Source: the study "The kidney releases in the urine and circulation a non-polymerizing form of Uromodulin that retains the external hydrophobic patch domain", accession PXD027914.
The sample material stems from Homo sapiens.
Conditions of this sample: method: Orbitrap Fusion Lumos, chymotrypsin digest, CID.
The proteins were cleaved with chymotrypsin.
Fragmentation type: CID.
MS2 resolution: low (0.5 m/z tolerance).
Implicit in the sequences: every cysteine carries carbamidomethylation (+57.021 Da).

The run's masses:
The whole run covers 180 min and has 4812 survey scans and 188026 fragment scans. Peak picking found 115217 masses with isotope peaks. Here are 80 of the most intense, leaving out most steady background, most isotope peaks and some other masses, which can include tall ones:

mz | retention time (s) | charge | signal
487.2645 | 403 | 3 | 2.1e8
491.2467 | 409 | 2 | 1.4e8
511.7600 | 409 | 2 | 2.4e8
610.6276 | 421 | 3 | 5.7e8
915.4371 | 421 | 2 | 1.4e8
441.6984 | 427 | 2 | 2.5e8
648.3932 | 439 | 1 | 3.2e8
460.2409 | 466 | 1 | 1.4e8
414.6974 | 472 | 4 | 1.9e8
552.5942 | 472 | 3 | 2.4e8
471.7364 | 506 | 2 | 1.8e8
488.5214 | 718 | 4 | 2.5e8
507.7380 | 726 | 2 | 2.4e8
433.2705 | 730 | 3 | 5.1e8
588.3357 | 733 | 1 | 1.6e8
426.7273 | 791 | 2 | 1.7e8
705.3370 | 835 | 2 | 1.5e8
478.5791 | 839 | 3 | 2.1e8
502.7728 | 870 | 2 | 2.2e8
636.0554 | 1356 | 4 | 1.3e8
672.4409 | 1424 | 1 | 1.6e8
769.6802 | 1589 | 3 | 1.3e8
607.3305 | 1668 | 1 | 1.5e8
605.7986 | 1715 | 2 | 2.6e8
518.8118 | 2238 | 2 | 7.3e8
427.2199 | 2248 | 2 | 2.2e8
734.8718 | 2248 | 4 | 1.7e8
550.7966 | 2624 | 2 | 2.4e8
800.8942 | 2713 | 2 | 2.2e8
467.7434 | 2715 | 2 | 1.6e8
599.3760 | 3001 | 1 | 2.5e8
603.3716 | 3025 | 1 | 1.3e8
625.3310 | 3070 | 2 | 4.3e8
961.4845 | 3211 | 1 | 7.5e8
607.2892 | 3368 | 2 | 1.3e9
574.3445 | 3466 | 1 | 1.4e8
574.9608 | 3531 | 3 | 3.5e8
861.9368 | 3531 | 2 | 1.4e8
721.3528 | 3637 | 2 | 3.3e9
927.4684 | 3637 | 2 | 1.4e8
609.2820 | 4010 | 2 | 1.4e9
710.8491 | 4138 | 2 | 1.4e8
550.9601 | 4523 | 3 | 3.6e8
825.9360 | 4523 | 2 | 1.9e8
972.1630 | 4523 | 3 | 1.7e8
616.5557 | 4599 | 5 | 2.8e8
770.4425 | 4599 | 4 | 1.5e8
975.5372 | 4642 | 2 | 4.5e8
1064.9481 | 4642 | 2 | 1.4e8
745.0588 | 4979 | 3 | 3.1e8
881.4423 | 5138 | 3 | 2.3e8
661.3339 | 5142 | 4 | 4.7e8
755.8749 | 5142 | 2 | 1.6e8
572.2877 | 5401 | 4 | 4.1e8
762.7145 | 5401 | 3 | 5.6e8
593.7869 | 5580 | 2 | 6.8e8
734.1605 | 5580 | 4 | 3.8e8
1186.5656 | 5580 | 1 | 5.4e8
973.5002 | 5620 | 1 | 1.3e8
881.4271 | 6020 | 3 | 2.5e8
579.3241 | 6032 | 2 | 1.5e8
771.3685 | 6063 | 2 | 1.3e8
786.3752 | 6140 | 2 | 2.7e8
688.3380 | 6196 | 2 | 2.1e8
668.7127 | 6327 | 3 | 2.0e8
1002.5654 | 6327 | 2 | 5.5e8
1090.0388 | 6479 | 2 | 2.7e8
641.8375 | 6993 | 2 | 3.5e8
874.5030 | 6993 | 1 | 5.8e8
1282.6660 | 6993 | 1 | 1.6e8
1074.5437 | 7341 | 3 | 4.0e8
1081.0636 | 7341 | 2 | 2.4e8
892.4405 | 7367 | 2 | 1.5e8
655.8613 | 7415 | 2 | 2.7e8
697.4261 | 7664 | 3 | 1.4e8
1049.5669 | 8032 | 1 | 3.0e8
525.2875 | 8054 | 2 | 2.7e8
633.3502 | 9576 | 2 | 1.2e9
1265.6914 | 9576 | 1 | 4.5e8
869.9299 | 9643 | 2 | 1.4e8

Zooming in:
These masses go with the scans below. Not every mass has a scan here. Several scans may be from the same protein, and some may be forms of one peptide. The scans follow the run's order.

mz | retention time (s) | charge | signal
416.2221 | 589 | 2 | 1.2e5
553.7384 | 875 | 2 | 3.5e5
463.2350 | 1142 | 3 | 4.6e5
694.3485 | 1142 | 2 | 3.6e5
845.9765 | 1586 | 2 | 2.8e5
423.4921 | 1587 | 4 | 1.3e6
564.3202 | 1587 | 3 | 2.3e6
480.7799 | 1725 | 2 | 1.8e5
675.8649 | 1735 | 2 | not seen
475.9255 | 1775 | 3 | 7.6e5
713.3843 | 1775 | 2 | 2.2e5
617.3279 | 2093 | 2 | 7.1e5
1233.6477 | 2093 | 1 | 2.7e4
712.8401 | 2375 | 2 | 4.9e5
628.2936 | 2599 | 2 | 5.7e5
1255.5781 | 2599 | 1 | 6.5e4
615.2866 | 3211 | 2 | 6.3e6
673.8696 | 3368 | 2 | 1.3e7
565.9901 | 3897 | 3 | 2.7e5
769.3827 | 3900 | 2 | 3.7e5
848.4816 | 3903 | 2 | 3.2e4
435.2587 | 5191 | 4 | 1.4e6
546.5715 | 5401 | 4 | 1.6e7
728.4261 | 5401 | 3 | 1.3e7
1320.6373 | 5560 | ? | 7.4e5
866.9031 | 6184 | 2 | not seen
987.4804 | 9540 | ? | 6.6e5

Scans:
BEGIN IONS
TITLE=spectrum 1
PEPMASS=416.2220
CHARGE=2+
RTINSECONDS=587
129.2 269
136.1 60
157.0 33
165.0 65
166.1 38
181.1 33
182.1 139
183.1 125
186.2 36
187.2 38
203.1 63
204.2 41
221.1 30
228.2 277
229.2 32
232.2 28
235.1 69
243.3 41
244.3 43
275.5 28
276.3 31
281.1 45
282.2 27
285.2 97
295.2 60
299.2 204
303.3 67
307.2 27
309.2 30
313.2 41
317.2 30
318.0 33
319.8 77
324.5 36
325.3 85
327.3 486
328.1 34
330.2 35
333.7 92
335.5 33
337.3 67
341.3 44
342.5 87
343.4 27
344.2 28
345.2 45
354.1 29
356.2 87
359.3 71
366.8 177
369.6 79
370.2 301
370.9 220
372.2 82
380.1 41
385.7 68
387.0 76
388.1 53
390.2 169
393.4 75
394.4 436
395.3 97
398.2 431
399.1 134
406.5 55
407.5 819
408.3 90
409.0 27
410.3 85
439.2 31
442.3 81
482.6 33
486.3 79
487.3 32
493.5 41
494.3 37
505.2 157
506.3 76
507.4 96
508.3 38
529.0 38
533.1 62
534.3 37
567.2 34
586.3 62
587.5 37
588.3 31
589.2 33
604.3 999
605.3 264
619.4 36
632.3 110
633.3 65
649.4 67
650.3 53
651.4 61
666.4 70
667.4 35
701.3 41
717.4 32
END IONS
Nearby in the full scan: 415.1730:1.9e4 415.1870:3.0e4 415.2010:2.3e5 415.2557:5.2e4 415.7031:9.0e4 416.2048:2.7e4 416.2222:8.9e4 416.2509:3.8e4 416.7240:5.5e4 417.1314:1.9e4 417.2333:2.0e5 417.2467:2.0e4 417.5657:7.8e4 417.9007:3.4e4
Fragment ions:
390.2  y3
505.2  y4
604.3  y5
366.8  y6(2+)
228.2  b2
327.3  b3
442.3  b4
666.4  b6
333.7  b6(2+)
285.2  y2-18
372.2  y3-18
586.3  y5-18
649.4  b6-17
299.2  a3
407.5  parent-18(2+)
605.3  y5 M+1
667.4  b6 M+1
Match: VKVDSHF
ID confidence: 99%

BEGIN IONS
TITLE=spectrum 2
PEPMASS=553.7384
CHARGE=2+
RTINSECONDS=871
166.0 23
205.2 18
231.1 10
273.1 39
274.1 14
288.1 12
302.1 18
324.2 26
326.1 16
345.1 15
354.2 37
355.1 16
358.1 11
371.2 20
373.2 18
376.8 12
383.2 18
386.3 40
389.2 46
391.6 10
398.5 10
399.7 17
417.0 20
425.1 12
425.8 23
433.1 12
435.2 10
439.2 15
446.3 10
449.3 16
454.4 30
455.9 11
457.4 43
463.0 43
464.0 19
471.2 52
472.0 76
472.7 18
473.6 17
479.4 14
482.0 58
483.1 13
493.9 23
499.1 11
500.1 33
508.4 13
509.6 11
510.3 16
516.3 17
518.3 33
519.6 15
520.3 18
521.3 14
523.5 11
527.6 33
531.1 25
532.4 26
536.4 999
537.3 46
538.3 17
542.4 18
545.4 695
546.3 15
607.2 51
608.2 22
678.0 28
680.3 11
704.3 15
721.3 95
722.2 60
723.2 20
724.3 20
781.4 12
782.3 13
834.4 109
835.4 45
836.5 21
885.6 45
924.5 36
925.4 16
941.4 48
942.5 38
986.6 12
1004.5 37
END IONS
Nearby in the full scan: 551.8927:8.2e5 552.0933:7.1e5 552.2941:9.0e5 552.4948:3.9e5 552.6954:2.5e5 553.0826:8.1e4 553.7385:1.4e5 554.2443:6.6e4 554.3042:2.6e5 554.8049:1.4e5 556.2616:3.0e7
Fragment ions:
166.0  y1
607.2  y5
721.3  y6
834.4  y7
273.1  b3
386.3  b4
941.4  b9
924.5  b9-17
608.2  y5 M+1
835.4  y7 M+1
925.4  b9-17 M+1
Match: SGQLNSHGCF
ID confidence: 99%

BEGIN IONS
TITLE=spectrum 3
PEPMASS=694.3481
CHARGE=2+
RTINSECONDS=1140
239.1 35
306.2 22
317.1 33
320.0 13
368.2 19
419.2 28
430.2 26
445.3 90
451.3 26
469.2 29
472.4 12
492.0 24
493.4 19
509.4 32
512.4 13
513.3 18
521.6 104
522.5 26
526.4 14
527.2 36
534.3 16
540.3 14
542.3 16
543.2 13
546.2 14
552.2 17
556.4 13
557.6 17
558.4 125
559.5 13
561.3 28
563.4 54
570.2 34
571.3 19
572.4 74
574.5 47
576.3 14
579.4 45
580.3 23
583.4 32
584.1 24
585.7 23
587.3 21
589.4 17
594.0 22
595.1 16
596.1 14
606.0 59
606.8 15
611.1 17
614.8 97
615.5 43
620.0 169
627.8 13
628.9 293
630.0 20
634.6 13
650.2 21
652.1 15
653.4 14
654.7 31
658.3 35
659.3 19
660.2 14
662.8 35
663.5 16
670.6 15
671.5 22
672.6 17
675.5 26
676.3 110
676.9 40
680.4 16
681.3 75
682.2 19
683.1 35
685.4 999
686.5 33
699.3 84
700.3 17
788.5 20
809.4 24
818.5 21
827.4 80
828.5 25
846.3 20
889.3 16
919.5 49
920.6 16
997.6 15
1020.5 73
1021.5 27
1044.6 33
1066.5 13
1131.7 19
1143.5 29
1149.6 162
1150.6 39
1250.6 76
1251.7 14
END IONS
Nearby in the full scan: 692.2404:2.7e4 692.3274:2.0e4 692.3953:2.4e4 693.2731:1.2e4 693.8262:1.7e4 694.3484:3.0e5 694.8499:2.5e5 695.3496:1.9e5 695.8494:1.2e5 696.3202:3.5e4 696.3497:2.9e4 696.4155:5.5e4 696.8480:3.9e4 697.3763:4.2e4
Fragment ions:
561.3  y5
818.5  y7
919.5  y8
1020.5  y9
1149.6  y10
1250.6  y11
239.1  b2
469.2  b4
570.2  b5
699.3  b6
827.4  b7
1044.6  b9
1143.5  b10
628.9  b11(2+)
681.3  b6-18
809.4  b7-18
620.0  b11-18(2+)
685.4  parent-18(2+)
682.2  b6-18 M+1
700.3  b6 M+1
828.5  b7 M+1
920.6  y8 M+1
1021.5  y9 M+1
1150.6  y10 M+1
1251.7  y11 M+1
Match: HTETTEKGCVLL
ID confidence: 99%

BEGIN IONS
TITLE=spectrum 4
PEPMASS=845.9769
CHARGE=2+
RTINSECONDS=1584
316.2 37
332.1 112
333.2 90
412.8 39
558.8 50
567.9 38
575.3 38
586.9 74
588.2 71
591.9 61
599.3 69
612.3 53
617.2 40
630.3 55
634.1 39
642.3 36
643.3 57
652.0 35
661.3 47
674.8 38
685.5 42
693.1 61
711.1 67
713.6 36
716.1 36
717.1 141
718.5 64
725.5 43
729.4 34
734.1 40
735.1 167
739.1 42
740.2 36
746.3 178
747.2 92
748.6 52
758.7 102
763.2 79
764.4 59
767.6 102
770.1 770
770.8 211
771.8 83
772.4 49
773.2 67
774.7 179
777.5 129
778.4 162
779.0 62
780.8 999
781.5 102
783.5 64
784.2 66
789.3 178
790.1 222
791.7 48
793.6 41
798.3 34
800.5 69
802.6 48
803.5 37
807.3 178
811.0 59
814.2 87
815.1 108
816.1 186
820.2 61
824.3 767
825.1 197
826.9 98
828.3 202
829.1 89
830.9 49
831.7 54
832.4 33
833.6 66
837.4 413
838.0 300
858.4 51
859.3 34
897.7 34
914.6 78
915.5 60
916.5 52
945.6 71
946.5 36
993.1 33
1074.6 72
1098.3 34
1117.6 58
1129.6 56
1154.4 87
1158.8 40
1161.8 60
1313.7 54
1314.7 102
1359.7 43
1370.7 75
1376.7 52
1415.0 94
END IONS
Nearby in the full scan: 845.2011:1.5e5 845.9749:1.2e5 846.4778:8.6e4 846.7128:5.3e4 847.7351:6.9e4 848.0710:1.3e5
Fragment ions:
575.3  y5
832.4  y7
945.6  y8
1074.6  y9
1161.8  y10
1376.7  y12
617.2  b6
746.3  b7
780.8  b14(2+)
1359.7  y12-17
599.3  b6-18
729.4  b7-17
1313.7  b12-17
837.4  parent-18(2+)
747.2  b7 M+1
946.5  y8 M+1
Match: TGRQSSEITRTITKL
ID confidence: 99%

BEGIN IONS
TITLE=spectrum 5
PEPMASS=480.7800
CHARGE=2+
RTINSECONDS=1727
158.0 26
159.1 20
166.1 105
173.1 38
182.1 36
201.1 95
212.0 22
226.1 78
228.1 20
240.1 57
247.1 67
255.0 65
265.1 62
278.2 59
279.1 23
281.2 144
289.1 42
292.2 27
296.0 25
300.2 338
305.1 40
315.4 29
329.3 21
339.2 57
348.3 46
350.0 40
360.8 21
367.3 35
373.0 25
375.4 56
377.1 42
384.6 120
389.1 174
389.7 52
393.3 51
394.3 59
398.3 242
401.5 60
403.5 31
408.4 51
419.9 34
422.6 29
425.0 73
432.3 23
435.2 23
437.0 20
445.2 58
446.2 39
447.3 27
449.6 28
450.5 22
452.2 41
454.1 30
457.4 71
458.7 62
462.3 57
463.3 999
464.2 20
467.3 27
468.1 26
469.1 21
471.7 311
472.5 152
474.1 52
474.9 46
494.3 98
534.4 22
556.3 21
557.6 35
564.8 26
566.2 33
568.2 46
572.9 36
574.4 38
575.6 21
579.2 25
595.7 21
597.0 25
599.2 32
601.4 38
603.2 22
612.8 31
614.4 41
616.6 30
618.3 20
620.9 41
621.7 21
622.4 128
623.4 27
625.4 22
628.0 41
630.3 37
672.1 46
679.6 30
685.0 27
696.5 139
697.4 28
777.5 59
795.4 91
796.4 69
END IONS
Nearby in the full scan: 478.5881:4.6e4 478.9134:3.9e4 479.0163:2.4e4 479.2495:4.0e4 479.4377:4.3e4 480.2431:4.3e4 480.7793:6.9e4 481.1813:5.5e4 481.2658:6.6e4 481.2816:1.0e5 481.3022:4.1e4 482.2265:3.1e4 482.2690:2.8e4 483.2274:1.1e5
Fragment ions:
166.1  y1
265.1  y2
393.3  y3
494.3  y4
622.4  y5
240.1  b2
339.2  b3
467.3  b4
696.5  b6
795.4  b7
398.3  b7(2+)
471.7  parent-18(2+)
623.4  y5 M+1
697.4  b6 M+1
Match: [Gln->pyro-Glu]-QQVKTKVF
ID confidence: 99%

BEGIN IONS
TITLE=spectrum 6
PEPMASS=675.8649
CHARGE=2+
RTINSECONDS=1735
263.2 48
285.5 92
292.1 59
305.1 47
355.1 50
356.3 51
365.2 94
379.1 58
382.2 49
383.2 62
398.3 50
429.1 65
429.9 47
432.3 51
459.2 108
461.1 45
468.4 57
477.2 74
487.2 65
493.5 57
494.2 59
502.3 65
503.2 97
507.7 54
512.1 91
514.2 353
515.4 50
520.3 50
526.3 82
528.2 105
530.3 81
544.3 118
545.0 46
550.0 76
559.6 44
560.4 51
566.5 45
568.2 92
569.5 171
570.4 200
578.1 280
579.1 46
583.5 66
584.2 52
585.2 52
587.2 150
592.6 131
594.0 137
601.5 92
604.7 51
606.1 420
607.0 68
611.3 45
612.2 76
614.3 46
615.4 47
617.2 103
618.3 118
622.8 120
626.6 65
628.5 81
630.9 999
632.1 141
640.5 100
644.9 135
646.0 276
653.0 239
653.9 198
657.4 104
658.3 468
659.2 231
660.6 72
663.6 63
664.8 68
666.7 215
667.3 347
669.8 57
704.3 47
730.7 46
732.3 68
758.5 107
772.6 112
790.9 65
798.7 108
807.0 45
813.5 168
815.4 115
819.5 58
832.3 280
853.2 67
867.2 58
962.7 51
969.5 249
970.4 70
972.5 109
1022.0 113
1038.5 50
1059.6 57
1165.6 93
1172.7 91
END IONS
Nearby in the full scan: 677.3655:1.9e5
Fragment ions:
292.1  y2
379.1  y3
815.4  y7
969.5  y9
1165.6  y11
382.2  b4
772.6  b8
972.5  b10
1059.6  b11
1172.7  b12
365.2  b4-17
667.3  parent-18(2+)
970.4  y9 M+1
Match: GKPVPGHVTVSIC
ID confidence: 99%

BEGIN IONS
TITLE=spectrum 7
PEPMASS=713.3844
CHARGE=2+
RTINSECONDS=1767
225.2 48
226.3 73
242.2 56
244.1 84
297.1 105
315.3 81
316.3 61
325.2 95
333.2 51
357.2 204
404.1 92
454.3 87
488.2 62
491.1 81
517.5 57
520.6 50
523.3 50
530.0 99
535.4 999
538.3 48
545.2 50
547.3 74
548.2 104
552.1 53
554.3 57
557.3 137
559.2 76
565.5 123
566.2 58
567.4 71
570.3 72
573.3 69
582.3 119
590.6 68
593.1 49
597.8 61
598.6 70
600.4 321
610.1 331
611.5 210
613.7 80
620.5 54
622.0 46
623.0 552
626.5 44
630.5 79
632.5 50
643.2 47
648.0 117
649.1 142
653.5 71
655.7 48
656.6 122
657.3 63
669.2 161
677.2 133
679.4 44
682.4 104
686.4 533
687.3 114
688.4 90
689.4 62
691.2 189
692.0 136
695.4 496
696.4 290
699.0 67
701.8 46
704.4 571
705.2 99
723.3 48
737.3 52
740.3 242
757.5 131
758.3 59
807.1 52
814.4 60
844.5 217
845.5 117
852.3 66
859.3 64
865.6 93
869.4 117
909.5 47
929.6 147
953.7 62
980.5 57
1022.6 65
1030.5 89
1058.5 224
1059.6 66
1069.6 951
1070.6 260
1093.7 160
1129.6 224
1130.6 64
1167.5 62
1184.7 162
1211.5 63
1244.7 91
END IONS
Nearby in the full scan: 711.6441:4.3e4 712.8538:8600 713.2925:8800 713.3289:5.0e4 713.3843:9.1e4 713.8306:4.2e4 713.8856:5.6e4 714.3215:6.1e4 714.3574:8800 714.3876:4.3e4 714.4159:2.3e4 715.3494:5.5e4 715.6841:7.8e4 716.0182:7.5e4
Fragment ions:
333.2  y2
404.1  y3
844.5  y7
1069.6  y9
535.4  y9(2+)
1184.7  y10
242.2  b2
357.2  b3
454.3  b4
582.3  b5
909.5  b8
1022.6  b9
1093.7  b10
315.3  y2-18
1167.5  y10-17
225.2  b2-17
554.3  a5
611.5  b11(2+) or a6
704.4  parent-18(2+)
845.5  y7 M+1
1070.6  y9 M+1
Match: IQDPKGNRIAQW
ID confidence: 99%

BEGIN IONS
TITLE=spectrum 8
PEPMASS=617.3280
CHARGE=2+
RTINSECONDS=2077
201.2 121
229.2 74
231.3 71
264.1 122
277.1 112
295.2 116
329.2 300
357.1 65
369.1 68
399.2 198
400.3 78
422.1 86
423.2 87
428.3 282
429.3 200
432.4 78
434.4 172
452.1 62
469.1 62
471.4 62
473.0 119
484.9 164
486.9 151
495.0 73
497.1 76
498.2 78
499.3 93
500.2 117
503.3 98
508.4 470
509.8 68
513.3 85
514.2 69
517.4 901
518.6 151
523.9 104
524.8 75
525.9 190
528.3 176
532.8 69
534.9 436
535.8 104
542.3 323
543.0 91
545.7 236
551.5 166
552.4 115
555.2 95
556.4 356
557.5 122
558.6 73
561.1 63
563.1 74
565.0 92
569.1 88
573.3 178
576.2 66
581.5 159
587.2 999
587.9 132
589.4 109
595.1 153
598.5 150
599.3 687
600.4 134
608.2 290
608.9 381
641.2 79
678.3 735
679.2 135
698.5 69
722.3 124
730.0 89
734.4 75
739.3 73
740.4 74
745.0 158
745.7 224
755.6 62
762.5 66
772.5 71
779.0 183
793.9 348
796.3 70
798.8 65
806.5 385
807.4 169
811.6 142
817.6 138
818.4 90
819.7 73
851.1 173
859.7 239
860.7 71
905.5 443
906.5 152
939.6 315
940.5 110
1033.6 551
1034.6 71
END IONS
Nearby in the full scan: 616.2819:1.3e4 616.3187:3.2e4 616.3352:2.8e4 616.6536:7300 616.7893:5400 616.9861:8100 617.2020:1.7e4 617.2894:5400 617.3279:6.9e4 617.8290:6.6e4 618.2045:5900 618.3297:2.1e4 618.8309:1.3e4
Fragment ions:
295.2  y2
423.2  y3
678.3  y6
806.5  y7
905.5  y8
1033.6  y9
517.4  y9(2+)
201.2  b2
329.2  b3
428.3  b4
556.4  b5
811.6  b8
939.6  b9
534.9  b10(2+)
277.1  y2-18
557.5  b5 M+1
679.2  y6 M+1
807.4  y7 M+1
906.5  y8 M+1
940.5  b9 M+1
1034.6  y9 M+1
Match: TVQVKGPTQEF
ID confidence: 99%

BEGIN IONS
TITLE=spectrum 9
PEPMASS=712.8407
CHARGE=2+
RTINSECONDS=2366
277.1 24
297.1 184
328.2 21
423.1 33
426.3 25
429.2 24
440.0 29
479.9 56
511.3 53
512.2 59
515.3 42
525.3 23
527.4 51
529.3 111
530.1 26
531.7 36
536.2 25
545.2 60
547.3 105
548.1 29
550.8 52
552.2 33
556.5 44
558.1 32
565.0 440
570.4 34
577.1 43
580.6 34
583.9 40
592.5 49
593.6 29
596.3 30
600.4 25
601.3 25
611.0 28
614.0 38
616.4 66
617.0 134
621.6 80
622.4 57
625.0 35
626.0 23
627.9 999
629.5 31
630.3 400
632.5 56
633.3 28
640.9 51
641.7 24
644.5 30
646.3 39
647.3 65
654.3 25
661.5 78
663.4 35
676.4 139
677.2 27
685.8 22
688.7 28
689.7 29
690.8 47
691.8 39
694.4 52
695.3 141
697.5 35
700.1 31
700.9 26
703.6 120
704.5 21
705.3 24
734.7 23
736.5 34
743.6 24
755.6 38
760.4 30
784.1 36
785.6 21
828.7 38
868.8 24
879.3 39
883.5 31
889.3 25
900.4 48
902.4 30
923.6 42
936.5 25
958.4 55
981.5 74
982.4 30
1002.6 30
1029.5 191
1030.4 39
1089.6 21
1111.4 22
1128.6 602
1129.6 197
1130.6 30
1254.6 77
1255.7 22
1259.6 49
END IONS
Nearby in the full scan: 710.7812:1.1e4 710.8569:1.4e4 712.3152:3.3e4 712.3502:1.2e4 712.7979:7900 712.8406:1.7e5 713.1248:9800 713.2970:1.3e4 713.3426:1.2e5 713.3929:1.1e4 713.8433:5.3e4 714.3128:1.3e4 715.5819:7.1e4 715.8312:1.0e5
Fragment ions:
297.1  y2
525.3  y4
654.3  y5
1254.6  y11
627.9  y11(2+)
570.4  b6
900.4  b9
1128.6  b11
565.0  b11(2+)
1259.6  b12
630.3  b12(2+)
883.5  b9-17
1029.5  b10 or y9
703.6  parent-18(2+)
1129.6  b11 M+1
1255.7  y11 M+1
Match: AVPKSSSNEEVMF
ID confidence: 99%

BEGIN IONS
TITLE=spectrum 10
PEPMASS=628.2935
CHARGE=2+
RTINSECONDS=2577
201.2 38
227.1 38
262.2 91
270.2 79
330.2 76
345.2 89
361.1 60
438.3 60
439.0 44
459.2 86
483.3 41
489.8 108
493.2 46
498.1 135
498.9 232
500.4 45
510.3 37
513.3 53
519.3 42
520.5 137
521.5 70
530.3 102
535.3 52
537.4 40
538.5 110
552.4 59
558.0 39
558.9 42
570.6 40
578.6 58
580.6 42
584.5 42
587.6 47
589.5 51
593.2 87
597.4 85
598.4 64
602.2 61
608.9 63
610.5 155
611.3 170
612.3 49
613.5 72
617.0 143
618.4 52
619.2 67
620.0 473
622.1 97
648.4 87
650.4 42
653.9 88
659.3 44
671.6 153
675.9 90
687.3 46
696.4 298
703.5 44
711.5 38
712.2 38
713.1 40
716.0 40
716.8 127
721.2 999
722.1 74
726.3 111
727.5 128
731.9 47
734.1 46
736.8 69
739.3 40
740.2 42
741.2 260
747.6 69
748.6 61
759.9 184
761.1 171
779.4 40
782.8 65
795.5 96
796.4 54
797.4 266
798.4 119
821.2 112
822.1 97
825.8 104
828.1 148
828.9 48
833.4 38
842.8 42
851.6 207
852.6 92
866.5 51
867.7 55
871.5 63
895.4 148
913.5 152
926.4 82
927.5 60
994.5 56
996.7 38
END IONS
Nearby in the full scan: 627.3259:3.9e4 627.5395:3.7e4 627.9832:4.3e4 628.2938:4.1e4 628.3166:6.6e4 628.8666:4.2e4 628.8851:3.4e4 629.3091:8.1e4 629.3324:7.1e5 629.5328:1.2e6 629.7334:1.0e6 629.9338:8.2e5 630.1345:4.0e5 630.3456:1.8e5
Fragment ions:
483.3  y4
597.4  y5
726.3  y6
797.4  y7
926.4  y8
520.5  y9(2+)
330.2  b3
459.2  b4
530.3  b5
659.3  b6
779.4  y7-18
798.4  y7 M+1
927.5  y8 M+1
Match: TDLEAENDVLH
ID confidence: 90%

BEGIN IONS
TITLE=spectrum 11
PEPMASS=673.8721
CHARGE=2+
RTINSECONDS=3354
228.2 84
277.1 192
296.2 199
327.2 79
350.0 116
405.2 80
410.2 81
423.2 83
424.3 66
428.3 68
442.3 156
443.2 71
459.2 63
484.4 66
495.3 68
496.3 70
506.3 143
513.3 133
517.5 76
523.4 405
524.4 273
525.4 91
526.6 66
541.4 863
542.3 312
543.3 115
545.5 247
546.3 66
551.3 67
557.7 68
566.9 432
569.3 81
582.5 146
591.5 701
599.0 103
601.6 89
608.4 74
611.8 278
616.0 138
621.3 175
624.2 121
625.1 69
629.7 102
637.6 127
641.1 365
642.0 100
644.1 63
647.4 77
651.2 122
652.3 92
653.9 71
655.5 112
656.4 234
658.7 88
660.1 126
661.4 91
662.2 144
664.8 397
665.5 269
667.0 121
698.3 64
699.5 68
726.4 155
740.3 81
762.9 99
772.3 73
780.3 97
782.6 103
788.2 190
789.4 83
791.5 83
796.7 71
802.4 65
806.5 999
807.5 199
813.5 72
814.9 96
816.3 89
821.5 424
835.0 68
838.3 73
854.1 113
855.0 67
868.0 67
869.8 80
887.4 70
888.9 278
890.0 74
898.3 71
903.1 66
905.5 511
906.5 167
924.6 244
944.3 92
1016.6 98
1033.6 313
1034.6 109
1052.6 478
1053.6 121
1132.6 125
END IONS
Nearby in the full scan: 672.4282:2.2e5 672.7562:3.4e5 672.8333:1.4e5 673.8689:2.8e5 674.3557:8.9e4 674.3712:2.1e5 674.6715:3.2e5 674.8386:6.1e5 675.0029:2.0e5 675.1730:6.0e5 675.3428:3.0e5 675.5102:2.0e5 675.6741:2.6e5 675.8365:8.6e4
Relative to scan 8, the neutral mass is about 113.09 Da heavier. Recurring here: scan 8's y3, y7, y8 and y9. Moved by the same mass, divided by the ion's charge: scan 8's b3 to 442.3 (b4 here), b4 to 541.4 (b5 here), b8 to 924.6 (b9 here), b9 to 1052.6 (b10 here), b10(2+) to 591.5 (b11(2+) here).
Fragment ions:
423.2  y3
621.3  y5
806.5  y7
905.5  y8
1033.6  y9
1132.6  y10
566.9  y10(2+)
442.3  b4
541.4  b5
726.4  b7
924.6  b9
1052.6  b10
591.5  b11(2+)
277.1  y2-18
405.2  y3-18
1016.6  y9-17
296.2  b3-18
523.4  b5-18
513.3  a5
664.8  parent-18(2+)
542.3  b5 M+1
807.5  y7 M+1
906.5  y8 M+1
1053.6  b10 M+1
Match: LTVQVKGPTQEF
ID confidence: 99%

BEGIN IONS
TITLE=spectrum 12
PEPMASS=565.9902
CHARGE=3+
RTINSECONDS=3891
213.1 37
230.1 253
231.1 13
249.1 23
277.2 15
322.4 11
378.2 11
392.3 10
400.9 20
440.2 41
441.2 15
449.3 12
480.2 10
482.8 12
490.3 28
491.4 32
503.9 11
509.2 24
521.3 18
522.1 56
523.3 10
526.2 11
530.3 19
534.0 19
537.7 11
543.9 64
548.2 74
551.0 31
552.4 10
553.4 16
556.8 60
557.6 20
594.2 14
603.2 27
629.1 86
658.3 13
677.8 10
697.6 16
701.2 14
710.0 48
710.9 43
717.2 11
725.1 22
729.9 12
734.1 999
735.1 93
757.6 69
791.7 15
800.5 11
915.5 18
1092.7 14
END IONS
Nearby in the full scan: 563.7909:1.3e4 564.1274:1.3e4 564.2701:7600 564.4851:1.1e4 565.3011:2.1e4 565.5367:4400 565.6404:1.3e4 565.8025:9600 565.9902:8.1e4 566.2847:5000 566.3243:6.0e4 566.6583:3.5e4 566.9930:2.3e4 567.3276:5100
Fragment ions:
230.1  y2
440.2  y4
551.0  b10(2+)
629.1  b12(2+)
734.1  b14(2+)
213.1  y2-17
725.1  b14-18(2+)
441.2  y4 M+1
Match: FGQVRLVDGKGVPIPN
ID confidence: 90%

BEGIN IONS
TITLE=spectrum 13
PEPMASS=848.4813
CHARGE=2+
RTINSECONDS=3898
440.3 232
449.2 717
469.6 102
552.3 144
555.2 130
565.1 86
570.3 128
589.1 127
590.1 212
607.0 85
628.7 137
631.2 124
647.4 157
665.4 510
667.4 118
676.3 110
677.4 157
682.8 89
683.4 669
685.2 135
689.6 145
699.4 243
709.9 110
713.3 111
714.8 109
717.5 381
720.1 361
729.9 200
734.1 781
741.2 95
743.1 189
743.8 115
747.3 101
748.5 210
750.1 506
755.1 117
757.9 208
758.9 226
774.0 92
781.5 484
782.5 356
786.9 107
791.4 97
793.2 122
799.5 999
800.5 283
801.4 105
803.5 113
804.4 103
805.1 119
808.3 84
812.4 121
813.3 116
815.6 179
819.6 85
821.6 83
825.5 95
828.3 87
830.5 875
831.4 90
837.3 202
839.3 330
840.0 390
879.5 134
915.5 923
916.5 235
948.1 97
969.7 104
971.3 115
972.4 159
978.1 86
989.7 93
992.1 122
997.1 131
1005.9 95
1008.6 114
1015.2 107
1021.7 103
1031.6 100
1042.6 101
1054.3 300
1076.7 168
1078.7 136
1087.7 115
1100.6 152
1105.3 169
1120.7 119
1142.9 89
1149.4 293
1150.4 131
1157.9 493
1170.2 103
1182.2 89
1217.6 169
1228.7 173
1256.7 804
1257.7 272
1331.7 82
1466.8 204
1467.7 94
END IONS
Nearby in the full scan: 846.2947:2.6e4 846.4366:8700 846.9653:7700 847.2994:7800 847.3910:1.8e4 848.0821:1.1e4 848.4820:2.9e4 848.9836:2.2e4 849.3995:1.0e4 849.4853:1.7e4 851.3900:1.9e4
Fragment ions:
440.3  y4
781.5  y8
800.5  b7
915.5  b8
1100.6  b10
1256.7  b12
1466.8  b14
734.1  b14(2+)
879.5  y9-17
570.3  b5-18
683.4  b6-18
839.3  parent-18(2+)
801.4  b7 M+1
916.5  b8 M+1
1257.7  b12 M+1
1467.7  b14 M+1
Match: FGQVRLVDGKGVPIPN
ID confidence: 99%

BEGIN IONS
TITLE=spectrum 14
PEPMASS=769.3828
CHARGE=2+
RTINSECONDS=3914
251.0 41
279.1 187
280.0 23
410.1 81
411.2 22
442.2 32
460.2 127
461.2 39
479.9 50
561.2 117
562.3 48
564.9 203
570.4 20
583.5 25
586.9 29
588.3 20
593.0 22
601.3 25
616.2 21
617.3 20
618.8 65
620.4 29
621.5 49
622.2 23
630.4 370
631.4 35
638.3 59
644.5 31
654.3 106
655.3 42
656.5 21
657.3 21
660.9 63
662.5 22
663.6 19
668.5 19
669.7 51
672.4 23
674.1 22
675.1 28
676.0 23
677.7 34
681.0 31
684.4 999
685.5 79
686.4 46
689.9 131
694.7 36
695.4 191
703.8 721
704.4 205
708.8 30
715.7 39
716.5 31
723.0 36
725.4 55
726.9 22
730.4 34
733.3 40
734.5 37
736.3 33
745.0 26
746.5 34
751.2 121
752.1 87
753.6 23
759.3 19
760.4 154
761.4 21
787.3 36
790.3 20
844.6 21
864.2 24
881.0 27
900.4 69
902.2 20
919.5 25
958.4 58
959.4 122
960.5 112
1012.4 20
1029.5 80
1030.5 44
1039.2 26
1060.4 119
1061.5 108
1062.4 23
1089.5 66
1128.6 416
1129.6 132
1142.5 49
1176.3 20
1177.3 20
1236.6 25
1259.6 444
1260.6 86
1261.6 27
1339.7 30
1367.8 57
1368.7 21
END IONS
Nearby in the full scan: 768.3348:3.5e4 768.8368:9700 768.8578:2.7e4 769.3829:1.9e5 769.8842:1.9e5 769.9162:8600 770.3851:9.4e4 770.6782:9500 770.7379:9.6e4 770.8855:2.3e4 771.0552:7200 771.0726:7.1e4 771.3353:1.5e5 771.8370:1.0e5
Compared with scan 9, the neutral mass is about 113.08 Da heavier. Recurring here: scan 9's b6, b9, b11, b11(2+), b12 and b12(2+). Shifted by that mass, divided by the ion's charge: scan 9's y2 to 410.1 (y3 here), y4 to 638.3 (y5 here), y11(2+) to 684.4 (y12(2+) here).
Fragment ions:
279.1  y2
410.1  y3
638.3  y5
1142.5  y10
684.4  y12(2+)
570.4  b6
900.4  b9
1029.5  b10
1128.6  b11
564.9  b11(2+)
1259.6  b12
630.4  b12(2+)
703.8  b13(2+)
620.4  y5-18
1012.4  b10-17
760.4  parent-18(2+)
411.2  y3 M+1
1030.5  b10 M+1
1129.6  b11 M+1
1260.6  b12 M+1
Match: AVPKSSSNEEVMFL
ID confidence: 99%

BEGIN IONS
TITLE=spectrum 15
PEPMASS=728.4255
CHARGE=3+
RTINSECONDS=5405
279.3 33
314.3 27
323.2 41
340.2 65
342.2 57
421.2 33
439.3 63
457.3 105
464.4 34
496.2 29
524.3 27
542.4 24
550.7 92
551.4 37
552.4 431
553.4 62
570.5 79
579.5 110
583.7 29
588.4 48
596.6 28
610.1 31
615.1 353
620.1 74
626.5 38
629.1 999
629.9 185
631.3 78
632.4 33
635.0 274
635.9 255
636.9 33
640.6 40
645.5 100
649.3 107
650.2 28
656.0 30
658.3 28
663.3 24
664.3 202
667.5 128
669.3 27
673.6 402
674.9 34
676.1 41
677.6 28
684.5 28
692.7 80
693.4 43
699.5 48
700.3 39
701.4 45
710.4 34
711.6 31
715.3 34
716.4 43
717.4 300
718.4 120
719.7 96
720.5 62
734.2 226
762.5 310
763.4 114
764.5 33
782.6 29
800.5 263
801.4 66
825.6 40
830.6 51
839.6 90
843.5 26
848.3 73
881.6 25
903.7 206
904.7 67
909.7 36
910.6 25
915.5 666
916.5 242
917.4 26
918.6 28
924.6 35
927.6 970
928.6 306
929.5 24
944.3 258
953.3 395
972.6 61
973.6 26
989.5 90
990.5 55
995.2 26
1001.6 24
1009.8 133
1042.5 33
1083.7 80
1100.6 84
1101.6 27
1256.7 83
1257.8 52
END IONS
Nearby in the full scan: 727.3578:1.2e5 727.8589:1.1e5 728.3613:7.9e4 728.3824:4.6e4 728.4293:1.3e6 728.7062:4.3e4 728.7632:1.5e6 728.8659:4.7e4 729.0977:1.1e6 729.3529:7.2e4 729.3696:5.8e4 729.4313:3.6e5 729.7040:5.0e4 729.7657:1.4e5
Compared with scan 12, the neutral mass is about 487.31 Da heavier. Shared peaks include scan 12's b10(2+), b12(2+) and b14(2+). Moved by the same mass: scan 12's y2 to 717.4 (y6 here), y4 to 927.6 (y8 here).
Fragment ions:
279.3  y2
717.4  y6
927.6  y8
1083.7  y10
635.0  y12(2+)
692.7  y13(2+)
588.4  b5
701.4  b6
800.5  b7
915.5  b8
972.6  b9
1100.6  b10
550.7  b10(2+)
579.5  b11(2+)
1256.7  b12
629.1  b12(2+)
734.2  b14(2+)
839.6  b16(2+)
903.7  b17(2+)
953.3  b18(2+)
944.3  b18-18(2+)
1009.8  b19(2+) or y19-18(2+)
718.4  y6 M+1
801.4  b7 M+1
916.5  b8 M+1
928.6  y8 M+1
973.6  b9 M+1
1101.6  b10 M+1
1257.8  b12 M+1
Match: FGQVRLVDGKGVPIPNKVIF
ID confidence: 99%

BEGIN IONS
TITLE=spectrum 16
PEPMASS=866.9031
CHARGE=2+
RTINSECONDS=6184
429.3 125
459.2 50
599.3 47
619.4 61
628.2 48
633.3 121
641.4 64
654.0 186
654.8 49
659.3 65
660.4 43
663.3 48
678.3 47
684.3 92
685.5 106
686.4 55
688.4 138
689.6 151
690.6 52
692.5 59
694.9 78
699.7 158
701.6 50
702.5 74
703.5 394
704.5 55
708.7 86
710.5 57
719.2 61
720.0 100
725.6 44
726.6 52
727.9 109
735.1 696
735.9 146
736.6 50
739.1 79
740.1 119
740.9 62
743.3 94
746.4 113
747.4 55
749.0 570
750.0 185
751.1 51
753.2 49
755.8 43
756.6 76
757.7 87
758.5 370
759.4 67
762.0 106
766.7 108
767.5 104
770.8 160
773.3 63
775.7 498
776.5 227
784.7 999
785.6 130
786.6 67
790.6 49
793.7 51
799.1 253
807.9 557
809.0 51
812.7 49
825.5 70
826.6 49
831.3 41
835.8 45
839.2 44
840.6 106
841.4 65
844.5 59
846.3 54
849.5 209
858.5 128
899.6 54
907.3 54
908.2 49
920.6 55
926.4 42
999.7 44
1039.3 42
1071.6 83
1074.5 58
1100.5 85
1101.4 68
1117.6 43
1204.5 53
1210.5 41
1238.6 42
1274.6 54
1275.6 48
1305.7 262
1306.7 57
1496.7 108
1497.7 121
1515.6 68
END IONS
Compared with scan 10, this peptide measures about 477.22 Da heavier. Recurring here: that scan's b4 and b6. Shifted by that mass: scan 10's y5 to 1074.5 (y9 here), y7 to 1274.6 (y11 here).
Fragment ions:
633.3  y5
746.4  y6
1074.5  y9
1274.6  y11
459.2  b4
659.3  b6
773.3  b7
1100.5  b10
1496.7  b13
749.0  b13(2+)
784.7  b14(2+)
641.4  b6-18
747.4  y6 M+1
1101.4  b10 M+1
1275.6  y11 M+1
1497.7  b13 M+1
Match: TDLEAENDVLHCVAF
ID confidence: 90%

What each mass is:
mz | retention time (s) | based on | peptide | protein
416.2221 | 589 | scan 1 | VKVDSHF | A2M (or a close relative)
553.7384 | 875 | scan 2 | SGQLNSHGCF | A2M
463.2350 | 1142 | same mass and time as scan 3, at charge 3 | HTETTEKGCVLL | A2M
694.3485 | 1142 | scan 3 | HTETTEKGCVLL | A2M
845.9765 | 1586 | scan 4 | TGRQSSEITRTITKL | A2M
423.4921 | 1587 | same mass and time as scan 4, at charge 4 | TGRQSSEITRTITKL | A2M
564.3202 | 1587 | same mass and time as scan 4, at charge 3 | TGRQSSEITRTITKL | A2M
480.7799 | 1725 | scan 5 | [Gln->pyro-Glu]-QQVKTKVF | A2M
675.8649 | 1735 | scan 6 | GKPVPGHVTVSIC | A2M
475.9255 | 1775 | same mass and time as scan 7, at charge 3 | IQDPKGNRIAQW | A2M
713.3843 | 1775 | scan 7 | IQDPKGNRIAQW | A2M
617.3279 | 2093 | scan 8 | TVQVKGPTQEF | A2M
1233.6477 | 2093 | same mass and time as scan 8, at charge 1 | TVQVKGPTQEF | A2M
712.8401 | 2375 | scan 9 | AVPKSSSNEEVMF | A2M
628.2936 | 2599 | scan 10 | TDLEAENDVLH | A2M
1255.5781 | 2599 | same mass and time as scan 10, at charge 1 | TDLEAENDVLH | A2M
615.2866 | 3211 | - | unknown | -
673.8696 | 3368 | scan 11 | LTVQVKGPTQEF | A2M
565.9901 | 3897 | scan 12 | FGQVRLVDGKGVPIPN | A2M
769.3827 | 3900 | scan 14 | AVPKSSSNEEVMFL | A2M
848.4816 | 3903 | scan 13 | FGQVRLVDGKGVPIPN | A2M
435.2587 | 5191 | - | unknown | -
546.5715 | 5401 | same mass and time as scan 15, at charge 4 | FGQVRLVDGKGVPIPNKVIF | A2M
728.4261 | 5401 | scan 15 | FGQVRLVDGKGVPIPNKVIF | A2M
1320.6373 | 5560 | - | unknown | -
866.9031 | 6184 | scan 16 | TDLEAENDVLHCVAF | A2M
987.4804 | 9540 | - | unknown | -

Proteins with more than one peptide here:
- Scans 1, 2, 3, 4, 5, 6, 7, 8, 9, 10, 11, 12, 13, 14, 15 and 16: 15 peptides of Alpha-2-macroglobulin (A2M, P01023). These scans cover residues 40-51, 75-114, 167-178, 257-269, 291-300, 302-309, 336-350, 353-359 and 366-385 of its 1474 residues. 1 of the peptides could also come from a close relative.